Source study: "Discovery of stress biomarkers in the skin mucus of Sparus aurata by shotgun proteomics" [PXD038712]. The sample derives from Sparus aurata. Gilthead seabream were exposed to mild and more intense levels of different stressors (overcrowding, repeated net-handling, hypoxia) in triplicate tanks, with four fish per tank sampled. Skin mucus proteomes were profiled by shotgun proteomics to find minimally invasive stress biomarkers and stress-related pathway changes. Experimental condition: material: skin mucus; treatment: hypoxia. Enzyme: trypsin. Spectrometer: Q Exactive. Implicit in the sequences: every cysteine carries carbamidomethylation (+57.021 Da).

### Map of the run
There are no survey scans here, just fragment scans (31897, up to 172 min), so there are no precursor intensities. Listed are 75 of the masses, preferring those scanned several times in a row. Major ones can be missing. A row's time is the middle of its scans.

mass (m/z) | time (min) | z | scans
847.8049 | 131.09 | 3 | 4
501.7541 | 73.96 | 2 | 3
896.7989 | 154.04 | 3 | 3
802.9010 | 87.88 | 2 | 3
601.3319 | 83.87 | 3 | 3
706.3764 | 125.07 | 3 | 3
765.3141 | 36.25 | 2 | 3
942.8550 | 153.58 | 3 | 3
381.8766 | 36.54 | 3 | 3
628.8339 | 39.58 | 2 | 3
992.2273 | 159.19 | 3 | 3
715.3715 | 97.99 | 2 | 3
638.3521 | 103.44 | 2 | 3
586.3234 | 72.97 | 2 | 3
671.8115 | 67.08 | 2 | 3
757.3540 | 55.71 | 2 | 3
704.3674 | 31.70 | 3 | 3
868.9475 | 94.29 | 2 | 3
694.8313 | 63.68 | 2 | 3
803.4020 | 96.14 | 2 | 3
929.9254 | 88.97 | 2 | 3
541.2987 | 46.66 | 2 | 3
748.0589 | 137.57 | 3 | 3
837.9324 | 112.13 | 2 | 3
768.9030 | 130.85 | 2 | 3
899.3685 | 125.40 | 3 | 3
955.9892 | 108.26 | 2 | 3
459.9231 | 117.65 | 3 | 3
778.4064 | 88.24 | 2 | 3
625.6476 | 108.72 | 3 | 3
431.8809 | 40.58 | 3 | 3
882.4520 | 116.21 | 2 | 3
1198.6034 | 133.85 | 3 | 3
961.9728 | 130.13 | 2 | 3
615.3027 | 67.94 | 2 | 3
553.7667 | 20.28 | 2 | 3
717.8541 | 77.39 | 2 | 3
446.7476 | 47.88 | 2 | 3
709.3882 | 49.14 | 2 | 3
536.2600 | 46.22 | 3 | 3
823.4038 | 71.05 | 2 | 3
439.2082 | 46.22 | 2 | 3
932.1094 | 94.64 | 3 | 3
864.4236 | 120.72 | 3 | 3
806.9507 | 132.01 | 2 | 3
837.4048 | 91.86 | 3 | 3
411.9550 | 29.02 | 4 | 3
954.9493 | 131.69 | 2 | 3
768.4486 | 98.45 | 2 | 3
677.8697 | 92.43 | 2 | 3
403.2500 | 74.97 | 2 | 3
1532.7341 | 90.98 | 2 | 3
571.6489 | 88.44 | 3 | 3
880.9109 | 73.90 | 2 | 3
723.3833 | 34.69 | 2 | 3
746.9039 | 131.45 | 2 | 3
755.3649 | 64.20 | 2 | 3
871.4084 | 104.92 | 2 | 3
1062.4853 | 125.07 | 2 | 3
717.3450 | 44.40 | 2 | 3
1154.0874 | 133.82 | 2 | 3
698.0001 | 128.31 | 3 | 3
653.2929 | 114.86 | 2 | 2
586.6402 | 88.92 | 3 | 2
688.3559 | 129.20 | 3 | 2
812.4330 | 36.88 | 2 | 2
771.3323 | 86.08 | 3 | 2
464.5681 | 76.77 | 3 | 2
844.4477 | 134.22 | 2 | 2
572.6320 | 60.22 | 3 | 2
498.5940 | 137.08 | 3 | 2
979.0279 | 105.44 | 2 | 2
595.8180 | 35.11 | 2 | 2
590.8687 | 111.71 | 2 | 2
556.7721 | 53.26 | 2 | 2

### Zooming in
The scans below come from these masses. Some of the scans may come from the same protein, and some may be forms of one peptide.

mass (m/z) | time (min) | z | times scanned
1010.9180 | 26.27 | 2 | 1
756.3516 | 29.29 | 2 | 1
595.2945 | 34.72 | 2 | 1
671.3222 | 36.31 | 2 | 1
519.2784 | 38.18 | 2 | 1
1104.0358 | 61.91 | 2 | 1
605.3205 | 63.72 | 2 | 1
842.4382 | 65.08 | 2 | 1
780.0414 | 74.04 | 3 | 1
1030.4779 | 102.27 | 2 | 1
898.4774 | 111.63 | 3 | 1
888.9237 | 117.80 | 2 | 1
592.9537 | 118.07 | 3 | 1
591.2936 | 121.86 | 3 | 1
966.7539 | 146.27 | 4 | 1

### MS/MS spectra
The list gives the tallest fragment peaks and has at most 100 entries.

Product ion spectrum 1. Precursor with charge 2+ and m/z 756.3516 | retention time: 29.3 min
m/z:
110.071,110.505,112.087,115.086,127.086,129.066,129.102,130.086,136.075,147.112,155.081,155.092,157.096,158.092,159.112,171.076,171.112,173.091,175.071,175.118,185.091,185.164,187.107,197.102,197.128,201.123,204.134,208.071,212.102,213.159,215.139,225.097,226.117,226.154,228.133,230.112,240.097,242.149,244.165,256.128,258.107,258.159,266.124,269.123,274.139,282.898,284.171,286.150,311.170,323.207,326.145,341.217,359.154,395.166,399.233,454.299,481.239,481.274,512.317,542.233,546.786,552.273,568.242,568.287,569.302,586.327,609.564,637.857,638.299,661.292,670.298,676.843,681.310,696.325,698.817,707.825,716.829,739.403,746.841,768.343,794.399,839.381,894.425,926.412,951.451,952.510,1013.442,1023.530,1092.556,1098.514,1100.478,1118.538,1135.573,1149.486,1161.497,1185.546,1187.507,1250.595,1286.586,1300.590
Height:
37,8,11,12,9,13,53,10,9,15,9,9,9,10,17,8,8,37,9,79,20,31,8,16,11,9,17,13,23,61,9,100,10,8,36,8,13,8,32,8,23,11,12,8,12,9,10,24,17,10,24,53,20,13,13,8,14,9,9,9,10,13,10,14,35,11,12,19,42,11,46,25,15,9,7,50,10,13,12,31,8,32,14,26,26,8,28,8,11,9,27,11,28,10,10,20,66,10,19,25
Peak identities: 225.097 is b2; 129.102 is y1-H2O; 110.071 is imm(H); 951.451 is y11; 326.145 is b3; 1185.546 is y13; 1286.586 is y14; 204.134 is y2; 197.102 is a2; 147.112 is y1; 894.425 is y10; 481.239 is y5; 395.166 is b4-H2O; 552.273 is y6; 746.841 is precursor-H2O^2; 130.086 is y1-NH3; 542.233 is b5-H2O; 136.075 is imm(Y); 696.325 is y8; 1098.514 is y12; 187.107 is y2-NH3; 256.128 is internal-GPT
Top hit: SHTSFGPTGSAGGYGK at M+1 [high]
Source protein: ATP-dependent RNA helicase DDX42 (DDX42, A0A671YEZ9)

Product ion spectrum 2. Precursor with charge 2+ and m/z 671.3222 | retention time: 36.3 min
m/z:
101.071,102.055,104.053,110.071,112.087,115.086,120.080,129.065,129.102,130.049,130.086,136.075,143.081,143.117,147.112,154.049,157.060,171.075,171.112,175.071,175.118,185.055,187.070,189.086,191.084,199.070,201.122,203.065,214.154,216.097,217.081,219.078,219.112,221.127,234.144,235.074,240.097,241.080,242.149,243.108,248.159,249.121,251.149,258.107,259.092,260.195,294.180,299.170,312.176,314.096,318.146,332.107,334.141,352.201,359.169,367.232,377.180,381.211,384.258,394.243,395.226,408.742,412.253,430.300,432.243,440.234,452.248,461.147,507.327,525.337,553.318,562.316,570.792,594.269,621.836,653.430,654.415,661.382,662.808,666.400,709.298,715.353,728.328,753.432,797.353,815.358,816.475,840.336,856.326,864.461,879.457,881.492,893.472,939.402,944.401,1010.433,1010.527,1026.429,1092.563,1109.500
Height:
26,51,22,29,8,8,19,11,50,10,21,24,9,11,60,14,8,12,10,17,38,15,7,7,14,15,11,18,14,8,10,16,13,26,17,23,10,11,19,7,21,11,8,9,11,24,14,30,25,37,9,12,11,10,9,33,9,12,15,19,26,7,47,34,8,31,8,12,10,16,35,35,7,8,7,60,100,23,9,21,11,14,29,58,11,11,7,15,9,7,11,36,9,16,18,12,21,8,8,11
Peak identities: 753.432 is y6; 102.055 is imm(E); 175.118 is y1; 314.096 is b3-H2O; 881.492 is y7; 553.318 is y4; 440.234 is y3; 110.071 is imm(H); 101.071 is imm(Q); 312.176 is y2; 1010.527 is y8; 666.400 is y5; 203.065 is b2; 175.071 is a2; 185.055 is b2-H2O; 332.107 is b3; 461.147 is b4; 662.808 is precursor-NH3^2; 432.243 is y7-H2O^2; 112.087 is imm(R-NH3); 864.461 is y7-NH3
Top hit: DSEEQSLLQHR [high]
Source protein: peptidylprolyl isomerase (FKBP15, A0A671YV90)
Probable second peptide in the scan: SM(ox)VAVMDSDSTGK [z=2] - 147.112 is y1; 235.074 is b2; 334.141 is b3; 594.269 is y6; 709.298 is y7; 840.336 is y8; 939.402 is y9; 1010.433 is y10

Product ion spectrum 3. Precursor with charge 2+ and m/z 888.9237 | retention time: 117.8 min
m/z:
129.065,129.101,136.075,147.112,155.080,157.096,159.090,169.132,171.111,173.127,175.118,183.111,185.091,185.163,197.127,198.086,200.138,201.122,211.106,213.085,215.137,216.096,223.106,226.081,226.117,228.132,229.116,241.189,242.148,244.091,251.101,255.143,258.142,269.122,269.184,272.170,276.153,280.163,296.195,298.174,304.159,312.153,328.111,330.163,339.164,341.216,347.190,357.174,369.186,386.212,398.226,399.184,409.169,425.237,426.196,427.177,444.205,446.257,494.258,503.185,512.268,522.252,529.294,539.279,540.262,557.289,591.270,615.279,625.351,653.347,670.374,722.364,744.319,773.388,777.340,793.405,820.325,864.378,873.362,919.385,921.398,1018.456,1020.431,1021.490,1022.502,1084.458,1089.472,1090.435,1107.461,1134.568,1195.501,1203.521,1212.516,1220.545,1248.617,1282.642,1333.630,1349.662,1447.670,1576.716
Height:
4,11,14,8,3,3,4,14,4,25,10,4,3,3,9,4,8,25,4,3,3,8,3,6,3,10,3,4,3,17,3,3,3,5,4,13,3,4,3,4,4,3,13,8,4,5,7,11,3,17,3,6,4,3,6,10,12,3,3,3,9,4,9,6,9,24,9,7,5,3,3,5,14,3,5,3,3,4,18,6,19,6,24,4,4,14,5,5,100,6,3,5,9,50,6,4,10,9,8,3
Peak identities: 1107.461 is y9; 1220.545 is y10; 173.127 is a2; 201.122 is b2; 557.289 is b5; 1020.431 is y8; 873.362 is y7; 386.212 is y3; 244.091 is internal-EN; 744.319 is y6; 272.170 is y2; 444.205 is b4; 357.174 is internal-LEN; 175.118 is y1; 1333.630 is y11; 228.132 is internal-NL; 427.177 is b4-NH3; 540.262 is b5-NH3; 529.294 is a5; 216.096 is internal-EN-CO; 200.138 is internal-NL-CO; 330.163 is b3; 1447.670 is y12; 615.279 is y5; 226.081 is internal-EN-H2O; 539.279 is b5-H2O; 426.196 is b4-H2O; 341.216 is internal-NLI; 1203.521 is y10-NH3; 1090.435 is y9-NH3; 339.164 is internal-LEN-H2O; 183.111 is b2-H2O; 312.153 is b3-H2O; 1576.716 is y13; 255.143 is y2-NH3; 670.374 is b6; 653.347 is b6-NH3; 369.186 is y3-NH3
Top hit: SLENLISFEENDNPR [high]
Source protein: RING-type E3 ubiquitin transferase (trim25, A0A671TF56)
Probable second peptide in the scan: YDSHPGYVVANTFQYGSWGTEER [z=3] - 304.159 is y2; 503.185 is b4; 591.270 is y5; 820.325 is b7; 864.378 is y7; 919.385 is b8; 921.398 is y8; 1018.456 is b9; 1084.458 is y9; 1212.516 is y10

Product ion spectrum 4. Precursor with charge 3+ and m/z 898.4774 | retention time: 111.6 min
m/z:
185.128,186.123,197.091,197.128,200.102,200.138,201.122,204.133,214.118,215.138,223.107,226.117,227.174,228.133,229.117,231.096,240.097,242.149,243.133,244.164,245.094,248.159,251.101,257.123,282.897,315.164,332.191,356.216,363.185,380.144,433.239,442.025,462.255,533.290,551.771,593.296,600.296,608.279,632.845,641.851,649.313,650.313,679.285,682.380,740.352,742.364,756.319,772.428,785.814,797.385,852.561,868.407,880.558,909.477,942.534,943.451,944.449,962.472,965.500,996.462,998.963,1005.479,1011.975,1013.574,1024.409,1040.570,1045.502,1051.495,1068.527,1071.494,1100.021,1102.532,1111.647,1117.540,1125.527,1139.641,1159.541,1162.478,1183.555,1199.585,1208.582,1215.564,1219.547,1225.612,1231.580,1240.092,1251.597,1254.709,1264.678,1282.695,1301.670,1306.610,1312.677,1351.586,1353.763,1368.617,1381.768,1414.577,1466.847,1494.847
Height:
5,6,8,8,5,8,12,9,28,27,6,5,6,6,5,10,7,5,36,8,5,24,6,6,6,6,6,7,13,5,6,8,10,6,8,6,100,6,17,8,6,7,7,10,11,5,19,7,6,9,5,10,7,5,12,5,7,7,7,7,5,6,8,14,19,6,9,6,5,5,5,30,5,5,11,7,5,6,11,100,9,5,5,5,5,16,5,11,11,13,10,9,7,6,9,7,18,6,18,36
Peak identities: 600.296 is y11^2; 1199.585 is y11; 1494.847 is b14; 243.133 is b2; 1102.532 is y10; 215.138 is a2; 1381.768 is b13; 1466.847 is a14; 632.845 is b12-H2O^2; 1282.695 is b12; 201.122 is internal-TV; 1264.678 is b12-H2O; 682.380 is b13-H2O^2; 204.133 is y2; 1353.763 is a13; 551.771 is y10^2; 641.851 is b12^2; 356.216 is b3; 1312.677 is y12; 186.123 is y2-H2O; 257.123 is internal-QQ; 1005.479 is y9; 332.191 is y3; 315.164 is y3-NH3; 242.149 is internal-LQ
Top hit: LELGSDVRPTLTVLPPSSEELQQGK [fairly high]
Source protein: a variant or close relative of Ig-like domain-containing protein (A0A671TI55)
Probable second peptide in the scan: VNLDNLDGRVEVNQEQQFMVDTK [z=3] - 214.118 is b2; 248.159 is y2; 363.185 is y3; 462.255 is y4; 593.296 is y5; 1225.612 is b11

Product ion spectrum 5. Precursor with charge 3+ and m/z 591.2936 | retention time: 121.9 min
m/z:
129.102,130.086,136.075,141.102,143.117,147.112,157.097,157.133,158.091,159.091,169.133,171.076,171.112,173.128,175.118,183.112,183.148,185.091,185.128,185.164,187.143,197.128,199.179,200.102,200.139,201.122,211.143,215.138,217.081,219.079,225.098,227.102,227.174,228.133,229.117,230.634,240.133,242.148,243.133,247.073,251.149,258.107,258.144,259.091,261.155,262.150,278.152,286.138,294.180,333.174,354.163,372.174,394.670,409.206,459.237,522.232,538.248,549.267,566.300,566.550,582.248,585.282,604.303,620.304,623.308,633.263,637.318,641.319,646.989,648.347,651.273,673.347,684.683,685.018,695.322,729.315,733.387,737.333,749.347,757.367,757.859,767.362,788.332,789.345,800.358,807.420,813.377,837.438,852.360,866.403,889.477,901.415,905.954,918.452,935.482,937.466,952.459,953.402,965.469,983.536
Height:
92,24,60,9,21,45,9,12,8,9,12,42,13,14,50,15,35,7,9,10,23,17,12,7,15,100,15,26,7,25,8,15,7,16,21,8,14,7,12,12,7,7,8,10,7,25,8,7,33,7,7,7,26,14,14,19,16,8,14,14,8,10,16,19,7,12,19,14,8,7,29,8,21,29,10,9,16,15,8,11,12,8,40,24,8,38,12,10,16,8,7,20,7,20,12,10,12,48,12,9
Peak identities: none made
Top hit: no peptide assigned

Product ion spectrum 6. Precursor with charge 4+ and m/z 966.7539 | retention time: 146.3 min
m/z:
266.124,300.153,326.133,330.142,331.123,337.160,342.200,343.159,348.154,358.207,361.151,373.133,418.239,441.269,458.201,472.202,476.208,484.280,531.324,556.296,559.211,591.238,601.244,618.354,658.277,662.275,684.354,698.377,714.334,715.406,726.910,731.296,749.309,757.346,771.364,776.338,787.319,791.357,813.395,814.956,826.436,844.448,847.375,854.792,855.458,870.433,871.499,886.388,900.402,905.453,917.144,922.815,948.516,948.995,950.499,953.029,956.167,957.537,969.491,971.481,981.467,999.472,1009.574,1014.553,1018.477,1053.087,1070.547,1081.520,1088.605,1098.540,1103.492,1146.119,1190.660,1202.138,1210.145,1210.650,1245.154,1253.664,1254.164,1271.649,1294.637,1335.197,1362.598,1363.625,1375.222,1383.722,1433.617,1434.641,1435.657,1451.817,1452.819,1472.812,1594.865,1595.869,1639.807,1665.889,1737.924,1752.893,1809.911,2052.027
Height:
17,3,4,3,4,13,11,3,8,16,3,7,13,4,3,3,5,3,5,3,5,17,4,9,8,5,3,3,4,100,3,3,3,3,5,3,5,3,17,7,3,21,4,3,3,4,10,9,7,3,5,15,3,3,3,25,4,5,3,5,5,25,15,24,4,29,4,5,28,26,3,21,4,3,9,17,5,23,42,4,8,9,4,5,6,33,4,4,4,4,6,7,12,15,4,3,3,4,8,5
Peak identities: none made
Top hit: no confident match

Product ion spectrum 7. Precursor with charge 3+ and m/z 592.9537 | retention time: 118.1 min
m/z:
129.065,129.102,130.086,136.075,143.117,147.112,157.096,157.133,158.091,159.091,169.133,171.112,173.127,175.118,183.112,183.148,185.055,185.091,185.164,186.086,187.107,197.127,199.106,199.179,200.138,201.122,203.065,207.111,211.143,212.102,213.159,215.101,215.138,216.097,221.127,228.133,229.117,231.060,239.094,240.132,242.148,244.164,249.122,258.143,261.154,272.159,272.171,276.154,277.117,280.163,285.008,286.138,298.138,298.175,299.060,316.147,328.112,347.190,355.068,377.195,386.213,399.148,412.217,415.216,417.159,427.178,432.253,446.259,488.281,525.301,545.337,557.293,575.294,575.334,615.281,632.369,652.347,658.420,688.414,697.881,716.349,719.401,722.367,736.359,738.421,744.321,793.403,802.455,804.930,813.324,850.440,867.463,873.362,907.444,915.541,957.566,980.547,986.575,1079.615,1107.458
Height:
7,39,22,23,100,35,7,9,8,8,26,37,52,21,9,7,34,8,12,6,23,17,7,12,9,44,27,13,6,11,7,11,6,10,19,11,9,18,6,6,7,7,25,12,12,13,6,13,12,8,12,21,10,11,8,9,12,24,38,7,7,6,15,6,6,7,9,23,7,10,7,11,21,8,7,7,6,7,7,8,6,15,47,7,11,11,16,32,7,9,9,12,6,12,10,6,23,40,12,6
The same neutral mass as scan 3, in a different charge state and at about the same time. Shared peaks include that scan's b5, y1, y2, y3, y5, y6, y7 and y9.
Peak identities: 173.127 is a2; 201.122 is b2; 175.118 is y1; 557.293 is b5; 744.321 is y6; 183.112 is b2-H2O; 158.091 is y1-NH3; 615.281 is y5; 386.213 is y3; 427.178 is b4-NH3; 272.171 is y2; 873.362 is y7; 1107.458 is y9
Top hit: SLENLISFEENDNPR [fairly high]
Source protein: RING-type E3 ubiquitin transferase (trim25, A0A671TF56)
Probable second peptide in the scan: DDPVTNLNNAFEVAEK [z=3] - 147.112 is y1; 231.060 is b2; 276.154 is y2; 328.112 is b3; 347.190 is y3; 446.259 is y4; 722.367 is y6; 793.403 is y7; 907.444 is y8

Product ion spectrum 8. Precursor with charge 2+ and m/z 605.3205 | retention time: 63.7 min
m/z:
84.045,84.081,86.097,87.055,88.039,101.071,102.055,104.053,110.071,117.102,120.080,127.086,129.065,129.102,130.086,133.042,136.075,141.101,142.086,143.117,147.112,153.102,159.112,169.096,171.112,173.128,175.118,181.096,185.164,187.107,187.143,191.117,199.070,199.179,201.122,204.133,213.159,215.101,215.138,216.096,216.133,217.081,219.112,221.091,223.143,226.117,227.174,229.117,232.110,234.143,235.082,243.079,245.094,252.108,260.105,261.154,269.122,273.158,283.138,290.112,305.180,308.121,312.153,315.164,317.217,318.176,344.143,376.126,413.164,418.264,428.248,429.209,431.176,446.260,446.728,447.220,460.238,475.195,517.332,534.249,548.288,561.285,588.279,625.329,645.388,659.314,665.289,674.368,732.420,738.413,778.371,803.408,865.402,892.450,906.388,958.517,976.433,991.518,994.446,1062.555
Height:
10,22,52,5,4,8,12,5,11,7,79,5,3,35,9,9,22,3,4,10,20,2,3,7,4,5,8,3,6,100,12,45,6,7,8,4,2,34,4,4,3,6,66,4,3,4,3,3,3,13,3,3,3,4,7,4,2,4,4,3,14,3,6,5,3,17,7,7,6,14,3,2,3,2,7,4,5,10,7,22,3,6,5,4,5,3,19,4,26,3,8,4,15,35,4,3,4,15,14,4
Peak identities: 120.080 is imm(F); 219.112 is b2; 86.097 is imm(L/I); 191.117 is a2; 892.450 is y8; 129.102 is y1-H2O; 732.420 is y7; 84.081 is imm(K-NH3); 147.112 is y1; 318.176 is b3; 991.518 is y9; 305.180 is y3; 418.264 is y4; 234.143 is y2; 84.045 is imm(Q-NH3); 143.117 is internal-AV-CO; 475.195 is internal-VCSQ; 130.086 is y1-NH3; 133.042 is imm(C(cam)); 101.071 is imm(Q); 517.332 is y5; 260.105 is internal-VC; 446.728 is y8^2; 376.126 is internal-CSQ; 185.164 is internal-VL-CO; 315.164 is internal-SQV; 645.388 is y6; 1062.555 is y10; 216.096 is internal-SQ; 171.112 is internal-AV; 428.248 is internal-SQVL; 232.110 is internal-VC-CO; 216.133 is y2-H2O; 213.159 is internal-VL
Top hit: FAVCSQVLASK [high]
Source protein: RING-type E3 ubiquitin transferase (trim25, A0A671TF56)
Probable second peptide in the scan: DVESLMSEGNK [z=2] - 215.101 is b2; 261.154 is y2; 344.143 is b3; 431.176 is b4; 447.220 is y4; 534.249 is y5; 665.289 is y6; 778.371 is y7; 865.402 is y8; 994.446 is y9

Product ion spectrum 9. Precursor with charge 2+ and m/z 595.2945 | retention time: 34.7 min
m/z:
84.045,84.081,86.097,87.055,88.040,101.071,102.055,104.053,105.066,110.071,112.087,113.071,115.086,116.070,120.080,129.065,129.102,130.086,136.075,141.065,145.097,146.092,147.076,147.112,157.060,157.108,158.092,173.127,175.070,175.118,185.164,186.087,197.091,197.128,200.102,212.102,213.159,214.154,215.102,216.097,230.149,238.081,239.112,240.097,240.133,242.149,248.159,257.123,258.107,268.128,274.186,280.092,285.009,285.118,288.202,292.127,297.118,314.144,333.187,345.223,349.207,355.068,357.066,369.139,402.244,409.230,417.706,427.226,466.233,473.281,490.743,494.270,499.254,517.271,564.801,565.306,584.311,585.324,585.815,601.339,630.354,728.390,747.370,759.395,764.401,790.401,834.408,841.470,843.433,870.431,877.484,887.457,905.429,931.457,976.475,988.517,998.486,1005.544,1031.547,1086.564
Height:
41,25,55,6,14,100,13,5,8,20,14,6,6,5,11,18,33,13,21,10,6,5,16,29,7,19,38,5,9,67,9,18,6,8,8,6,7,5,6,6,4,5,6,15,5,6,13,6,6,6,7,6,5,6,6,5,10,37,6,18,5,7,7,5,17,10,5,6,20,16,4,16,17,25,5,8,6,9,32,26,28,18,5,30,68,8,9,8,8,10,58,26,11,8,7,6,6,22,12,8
Peak identities: 101.071 is imm(Q); 175.118 is y1; 86.097 is imm(L/I); 84.045 is imm(E-H2O); 158.092 is y1-NH3; 759.395 is y6; 630.354 is y5; 887.457 is y7; 517.271 is y4; 157.108 is y1-H2O; 402.244 is y3; 147.076 is a2; 88.040 is imm(D); 112.087 is imm(R-NH3); 102.055 is imm(E); 870.431 is y7-NH3; 175.070 is b2; 157.060 is b2-H2O; 288.202 is y2; 285.118 is b3-H2O; 87.055 is imm(N); 998.486 is y8-NH3
Top hit: SSQQELDNLR [high]
Source protein: peptidylprolyl isomerase (FKBP15, A0A671YV90)
Probable second peptide in the scan: NAQLYQQAVR [z=2] - 186.087 is b2; 274.186 is y2; 314.144 is b3; 345.223 is y3; 427.226 is b4; 473.281 is y4; 601.339 is y5; 764.401 is y6; 877.484 is y7; 1005.544 is y8

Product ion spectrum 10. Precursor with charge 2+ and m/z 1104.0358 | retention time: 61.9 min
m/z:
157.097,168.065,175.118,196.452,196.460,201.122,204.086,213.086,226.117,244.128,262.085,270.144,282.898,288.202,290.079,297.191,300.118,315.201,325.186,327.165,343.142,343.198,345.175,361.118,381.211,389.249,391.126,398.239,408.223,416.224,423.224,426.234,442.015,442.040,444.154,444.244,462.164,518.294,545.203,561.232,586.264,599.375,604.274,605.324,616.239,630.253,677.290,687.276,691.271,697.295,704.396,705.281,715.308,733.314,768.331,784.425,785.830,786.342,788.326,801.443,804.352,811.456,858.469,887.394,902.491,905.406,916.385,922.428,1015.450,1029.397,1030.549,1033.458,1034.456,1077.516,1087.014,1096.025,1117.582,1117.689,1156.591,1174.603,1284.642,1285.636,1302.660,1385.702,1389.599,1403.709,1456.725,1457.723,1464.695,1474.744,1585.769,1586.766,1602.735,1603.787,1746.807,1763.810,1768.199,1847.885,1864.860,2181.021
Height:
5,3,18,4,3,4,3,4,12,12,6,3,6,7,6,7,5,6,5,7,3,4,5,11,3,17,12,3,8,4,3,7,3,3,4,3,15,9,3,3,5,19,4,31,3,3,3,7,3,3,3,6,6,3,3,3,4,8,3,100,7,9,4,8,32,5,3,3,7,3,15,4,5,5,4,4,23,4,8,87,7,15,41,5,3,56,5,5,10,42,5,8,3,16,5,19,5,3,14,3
Peak identities: 801.443 is y7; 1174.603 is y11; 1403.709 is y13; 1474.744 is y14; 1302.660 is y12; 902.491 is y8; 605.324 is y5; 1117.582 is y10; 1763.810 is y16; 175.118 is y1; 389.249 is y3; 1603.787 is y15; 1030.549 is y9; 1285.636 is y12-NH3; 462.164 is internal-TCEA; 1864.860 is y17; 226.117 is b3-H2O; 244.128 is b3; 391.126 is internal-TCE; 361.118 is internal-CEA; 518.294 is y4; 1156.591 is y11-H2O; 887.394 is b9-H2O; 1586.766 is y15-NH3; 786.342 is b8-H2O; 804.352 is b8; 288.202 is y2; 327.165 is internal-QTP; 426.234 is b5-H2O; 1015.450 is b10-H2O; 1284.642 is y12-H2O; 262.085 is internal-TC; 715.308 is b7-H2O; 315.201 is a4; 290.079 is internal-CE; 325.186 is b4-H2O; 586.264 is b6-H2O; 1385.702 is y13-H2O; 1457.723 is y14-NH3; 1034.456 is b10 isotope; 1456.725 is y14-H2O; 1585.769 is y15-H2O; 905.406 is b9; 157.097 is b2; 345.175 is internal-GSVT; 201.122 is internal-VT; 1033.458 is b10; 343.198 is b4; 604.274 is b6; 444.244 is b5; 704.396 is y6; 1389.599 is b14-NH3; 733.314 is b7; 1602.735 is b16
Top hit: VGSVTCEATQGSQTPVSETLR [high]
Source protein: Ig-like domain-containing protein (A0A671TI55)

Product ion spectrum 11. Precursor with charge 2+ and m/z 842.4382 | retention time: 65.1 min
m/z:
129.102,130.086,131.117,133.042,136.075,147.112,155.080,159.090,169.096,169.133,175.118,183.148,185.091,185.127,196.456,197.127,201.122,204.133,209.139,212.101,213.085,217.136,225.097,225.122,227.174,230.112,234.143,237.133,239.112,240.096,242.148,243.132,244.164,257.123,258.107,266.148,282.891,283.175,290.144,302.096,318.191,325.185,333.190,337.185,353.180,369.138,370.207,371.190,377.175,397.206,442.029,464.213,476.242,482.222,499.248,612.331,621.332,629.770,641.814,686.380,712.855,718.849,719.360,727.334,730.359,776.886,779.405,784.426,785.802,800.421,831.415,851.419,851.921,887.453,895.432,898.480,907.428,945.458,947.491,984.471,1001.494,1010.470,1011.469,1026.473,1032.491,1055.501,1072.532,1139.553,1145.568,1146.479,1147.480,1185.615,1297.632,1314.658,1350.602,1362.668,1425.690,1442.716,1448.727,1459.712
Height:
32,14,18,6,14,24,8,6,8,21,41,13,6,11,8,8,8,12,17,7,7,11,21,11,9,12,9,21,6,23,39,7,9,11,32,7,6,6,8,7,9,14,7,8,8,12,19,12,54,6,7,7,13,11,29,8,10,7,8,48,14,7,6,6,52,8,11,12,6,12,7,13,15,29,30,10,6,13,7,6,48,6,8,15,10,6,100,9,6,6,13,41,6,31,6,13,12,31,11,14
Peak identities: 1072.532 is y10; 377.175 is y3; 686.380 is y6; 1001.494 is y9; 175.118 is y1; 1185.615 is y11; 242.148 is b2; 258.107 is internal-QE; 1442.716 is y13; 1314.658 is y12; 887.453 is y8; 499.248 is b4; 240.096 is internal-QE-H2O; 370.207 is b3; 712.855 is y13-H2O^2; 325.185 is internal-NPL; 476.242 is y4; 1425.690 is y13-NH3; 371.190 is internal-QEI; 230.112 is internal-QE-CO; 800.421 is y7; 482.222 is b4-NH3; 779.405 is b7-H2O; 225.122 is b2-NH3; 185.127 is internal-IA; 257.123 is internal-QQ; 290.144 is y2; 612.331 is b5; 353.180 is b3-NH3; 776.886 is y14-H2O^2; 212.101 is internal-NP; 243.132 is internal-EI; 984.471 is y9-NH3; 1055.501 is y10-NH3; 1297.632 is y12-NH3
Top hit: IQQEIANSNPLVSDR [high]
Source protein: Ubiquitin thioesterase (OTUB1, A0A671U744)
Probable second peptide in the scan: HVVGFLGGSPSQVSEGK [z=2] - 147.112 is y1; 204.133 is y2; 237.133 is b2; 831.415 is y8; 1032.491 is y11; 1145.568 is y12; 1448.727 is y15

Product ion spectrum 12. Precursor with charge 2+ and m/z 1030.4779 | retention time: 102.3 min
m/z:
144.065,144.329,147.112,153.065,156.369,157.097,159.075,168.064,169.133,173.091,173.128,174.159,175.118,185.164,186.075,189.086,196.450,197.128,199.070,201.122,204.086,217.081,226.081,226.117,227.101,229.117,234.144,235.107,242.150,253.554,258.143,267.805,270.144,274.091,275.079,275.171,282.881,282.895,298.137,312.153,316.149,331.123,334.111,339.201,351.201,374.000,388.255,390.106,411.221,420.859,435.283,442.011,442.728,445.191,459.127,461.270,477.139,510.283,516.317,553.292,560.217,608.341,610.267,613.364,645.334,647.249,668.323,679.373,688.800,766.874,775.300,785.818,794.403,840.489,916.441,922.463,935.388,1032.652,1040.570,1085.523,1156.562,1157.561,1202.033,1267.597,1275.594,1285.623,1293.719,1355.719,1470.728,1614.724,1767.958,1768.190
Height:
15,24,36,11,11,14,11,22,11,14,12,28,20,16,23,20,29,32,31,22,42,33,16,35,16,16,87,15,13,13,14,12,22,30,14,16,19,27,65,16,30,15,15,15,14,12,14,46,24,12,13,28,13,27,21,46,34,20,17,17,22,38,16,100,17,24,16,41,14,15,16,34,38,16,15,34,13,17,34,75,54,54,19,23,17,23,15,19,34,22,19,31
Peak identities: 613.364 is y5; 390.106 is b3; 147.112 is y1; 477.139 is b4; 1470.728 is y13; 1040.570 is y9; 459.127 is b4-H2O; 1355.719 is y12; 516.317 is y4; 840.489 is y7; 275.171 is y2; 258.143 is y2-NH3; 275.079 is b2; 388.255 is y3
Top hit: CNDSLDDTVAENLPQIQK [fairly high]
Source protein: Neoverrucotoxin subunit beta-like (LOC115571486, A0A671Y9P0)

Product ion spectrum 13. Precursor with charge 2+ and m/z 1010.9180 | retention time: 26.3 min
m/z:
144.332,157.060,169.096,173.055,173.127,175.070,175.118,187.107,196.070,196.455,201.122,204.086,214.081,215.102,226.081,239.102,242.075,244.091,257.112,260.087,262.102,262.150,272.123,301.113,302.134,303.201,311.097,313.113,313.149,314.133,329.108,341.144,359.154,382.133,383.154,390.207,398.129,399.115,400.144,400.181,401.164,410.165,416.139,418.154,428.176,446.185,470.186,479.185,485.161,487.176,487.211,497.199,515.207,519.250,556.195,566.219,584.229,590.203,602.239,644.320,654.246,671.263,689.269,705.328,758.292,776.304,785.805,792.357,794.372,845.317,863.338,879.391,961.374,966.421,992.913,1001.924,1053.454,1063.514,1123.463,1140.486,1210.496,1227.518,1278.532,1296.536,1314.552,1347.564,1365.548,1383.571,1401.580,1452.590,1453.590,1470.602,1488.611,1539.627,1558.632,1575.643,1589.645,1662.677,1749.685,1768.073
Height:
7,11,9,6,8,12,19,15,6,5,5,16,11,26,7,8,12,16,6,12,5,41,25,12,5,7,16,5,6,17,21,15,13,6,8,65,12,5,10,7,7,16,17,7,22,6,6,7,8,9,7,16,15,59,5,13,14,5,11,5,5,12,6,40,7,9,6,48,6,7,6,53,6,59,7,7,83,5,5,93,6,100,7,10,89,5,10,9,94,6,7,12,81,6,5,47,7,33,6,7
Peak identities: 1227.518 is y11; 1401.580 is y13; 1140.486 is y10; 1314.552 is y12; 1053.454 is y9; 1488.611 is y14; 390.207 is y3; 966.421 is y8; 519.250 is y4; 879.391 is y7; 792.357 is y6; 1575.643 is y15; 262.150 is y2; 705.328 is y5; 1662.677 is y16; 215.102 is b2; 272.123 is b3; 428.176 is b5-H2O; 175.118 is y1; 244.091 is internal-SSS-H2O; 515.207 is b6-H2O; 341.144 is b4-H2O; 187.107 is a2; 359.154 is b4; 260.087 is internal-DGS; 242.075 is internal-DGS-H2O; 175.070 is internal-SS; 1470.602 is y14-H2O; 602.239 is b7-H2O; 157.060 is internal-SS-H2O; 1296.536 is y12-H2O; 776.304 is b9-H2O; 1383.571 is y13-H2O; 863.338 is b10-H2O; 446.185 is b5; 1210.496 is y11-NH3; 173.055 is internal-DG; 689.269 is b8-H2O; 961.374 is y19^2; 1123.463 is y10-NH3; 262.102 is internal-SSS
Top hit: VDGSSSSSSSSSSSSWEQSR [high]
Source protein: a variant or close relative of Ig-like domain-containing protein (A0A671TI55)

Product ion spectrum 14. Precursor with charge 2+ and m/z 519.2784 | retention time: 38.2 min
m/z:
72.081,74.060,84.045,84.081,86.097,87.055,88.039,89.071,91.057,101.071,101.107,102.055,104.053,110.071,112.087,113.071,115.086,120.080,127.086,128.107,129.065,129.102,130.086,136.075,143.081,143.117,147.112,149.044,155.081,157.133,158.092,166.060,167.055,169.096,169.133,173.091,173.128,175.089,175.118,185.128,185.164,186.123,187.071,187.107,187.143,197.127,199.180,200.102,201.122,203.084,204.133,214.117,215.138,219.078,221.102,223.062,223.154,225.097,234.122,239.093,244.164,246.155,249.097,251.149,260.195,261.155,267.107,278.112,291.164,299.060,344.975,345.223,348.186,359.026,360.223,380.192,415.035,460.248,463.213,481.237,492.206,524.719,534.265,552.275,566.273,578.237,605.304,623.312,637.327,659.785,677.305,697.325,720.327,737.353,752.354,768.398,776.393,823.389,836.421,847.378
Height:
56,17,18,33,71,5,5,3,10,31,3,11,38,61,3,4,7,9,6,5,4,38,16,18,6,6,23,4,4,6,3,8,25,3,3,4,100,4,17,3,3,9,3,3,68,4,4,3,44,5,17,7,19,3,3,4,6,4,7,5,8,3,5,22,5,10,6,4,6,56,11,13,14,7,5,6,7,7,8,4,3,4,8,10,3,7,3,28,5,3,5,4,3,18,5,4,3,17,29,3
Peak identities: 173.128 is a2; 72.081 is imm(V); 201.122 is b2; 836.421 is y7; 623.312 is y5; 136.075 is imm(Y); 737.353 is y6; 175.118 is y1; 74.060 is a1; 345.223 is y3; 460.248 is y4; 88.039 is imm(D); 87.055 is imm(N); 246.155 is y2; 112.087 is imm(R-NH3); 605.304 is y5-H2O; 720.327 is y6-NH3; 492.206 is internal-VNYD; 158.092 is y1-NH3
Top hit: TVVNYDVAR at M+1 [high]
Source protein: ATP-dependent RNA helicase DDX42 (DDX42, A0A671YEZ9)

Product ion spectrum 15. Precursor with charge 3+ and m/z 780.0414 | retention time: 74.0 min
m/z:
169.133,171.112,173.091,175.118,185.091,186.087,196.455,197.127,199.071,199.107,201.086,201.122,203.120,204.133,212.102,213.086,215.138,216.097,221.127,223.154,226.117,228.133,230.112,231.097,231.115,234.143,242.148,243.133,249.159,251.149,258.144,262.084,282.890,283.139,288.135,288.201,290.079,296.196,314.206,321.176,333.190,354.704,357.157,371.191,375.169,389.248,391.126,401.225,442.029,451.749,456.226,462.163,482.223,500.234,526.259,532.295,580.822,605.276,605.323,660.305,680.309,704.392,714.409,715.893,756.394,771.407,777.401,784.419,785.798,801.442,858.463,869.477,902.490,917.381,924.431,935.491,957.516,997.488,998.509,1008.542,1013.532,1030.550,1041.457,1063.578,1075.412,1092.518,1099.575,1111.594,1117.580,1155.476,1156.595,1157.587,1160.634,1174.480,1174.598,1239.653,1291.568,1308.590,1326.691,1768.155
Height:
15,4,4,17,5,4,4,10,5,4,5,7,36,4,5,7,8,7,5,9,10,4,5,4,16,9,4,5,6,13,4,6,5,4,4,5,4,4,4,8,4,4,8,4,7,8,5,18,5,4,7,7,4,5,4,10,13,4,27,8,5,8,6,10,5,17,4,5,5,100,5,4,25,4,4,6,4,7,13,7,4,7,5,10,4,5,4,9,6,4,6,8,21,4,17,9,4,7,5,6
Against scan 10, this peptide measures about 131.05 Da heavier. Shared peaks include scan 10's y3, y5, y6, y7, y8, y9, y10 and y11. Shifted by that mass: that scan's b2 to 288.135 (b3 here), b3 to 375.169 (b4 here).
Peak identities: 801.442 is y7; 203.120 is a2; 605.323 is y5; 902.490 is y8; 401.225 is y7^2; 1174.598 is y11; 175.118 is y1; 231.115 is b2; 169.133 is internal-PV-CO; 197.127 is internal-PV; 357.157 is b4-H2O; 389.248 is y3; 704.392 is y6; 215.138 is internal-TL; 1030.550 is y9; 216.097 is internal-SQ; 456.226 is b5-H2O; 201.122 is internal-VT; 213.086 is internal-ET-H2O; 462.163 is internal-TCEA; 375.169 is b4; 262.084 is internal-TC; 1117.580 is y10; 1156.595 is y11-H2O; 230.112 is internal-TQ; 212.102 is internal-TQ-H2O; 288.201 is y2; 391.126 is internal-TCE; 201.086 is internal-EA; 784.419 is y7-NH3; 290.079 is internal-CE; 186.087 is internal-QG; 199.107 is internal-TP; 171.112 is internal-TP-CO; 917.381 is b9-H2O; 231.097 is internal-ET; 288.135 is b3; 451.749 is y8^2; 173.091 is internal-AT; 1099.575 is y10-H2O
Top hit: MVGSVTCEATQGSQTPVSETLR [high]
Source protein: a variant or close relative of Ig-like domain-containing protein (A0A671TI55)

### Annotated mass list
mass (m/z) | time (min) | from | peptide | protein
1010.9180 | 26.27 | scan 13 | VDGSSSSSSSSSSSSWEQSR | a variant or close relative of Ig-like domain-containing protein (A0A671TI55)
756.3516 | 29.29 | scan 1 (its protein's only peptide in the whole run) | SHTSFGPTGSAGGYGK at M+1 | DDX42 (rests on one peptide)
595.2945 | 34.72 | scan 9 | SSQQELDNLR | FKBP15
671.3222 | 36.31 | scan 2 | DSEEQSLLQHR | FKBP15
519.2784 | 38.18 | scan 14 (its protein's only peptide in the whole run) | TVVNYDVAR at M+1 | DDX42 (rests on one peptide)
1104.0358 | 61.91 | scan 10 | VGSVTCEATQGSQTPVSETLR | Ig-like domain-containing protein (A0A671TI55)
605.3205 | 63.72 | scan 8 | FAVCSQVLASK | trim25
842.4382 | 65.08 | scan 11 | IQQEIANSNPLVSDR | OTUB1
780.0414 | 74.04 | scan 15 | MVGSVTCEATQGSQTPVSETLR | a variant or close relative of Ig-like domain-containing protein (A0A671TI55)
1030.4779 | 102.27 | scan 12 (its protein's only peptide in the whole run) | CNDSLDDTVAENLPQIQK | Neoverrucotoxin subunit beta-like (A0A671Y9P0) (rests on one peptide)
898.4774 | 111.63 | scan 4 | LELGSDVRPTLTVLPPSSEELQQGK | a variant or close relative of Ig-like domain-containing protein (A0A671TI55)
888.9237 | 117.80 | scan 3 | SLENLISFEENDNPR | trim25
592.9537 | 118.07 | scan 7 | SLENLISFEENDNPR | trim25
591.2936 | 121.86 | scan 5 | unlabelled | -
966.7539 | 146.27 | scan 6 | unlabelled | -

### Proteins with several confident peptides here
- Scans 1 and 14: 2 peptides of ATP-dependent RNA helicase DDX42 (DDX42, A0A671YEZ9). These scans cover residues 36-51 and 569-577 of its 908 residues.
- Scans 2 and 9: 2 peptides of peptidylprolyl isomerase (FKBP15, A0A671YV90). These scans cover residues 860-869 and 946-956 of its 1329 residues.
- Scans 3, 7 and 8: 2 peptides of RING-type E3 ubiquitin transferase (trim25, A0A671TF56). These scans cover residues 401-415 and 476-486 of its 612 residues.
- Scans 4, 10, 13 and 15: 4 peptides of Ig-like domain-containing protein (A0A671TI55) or of its close relatives.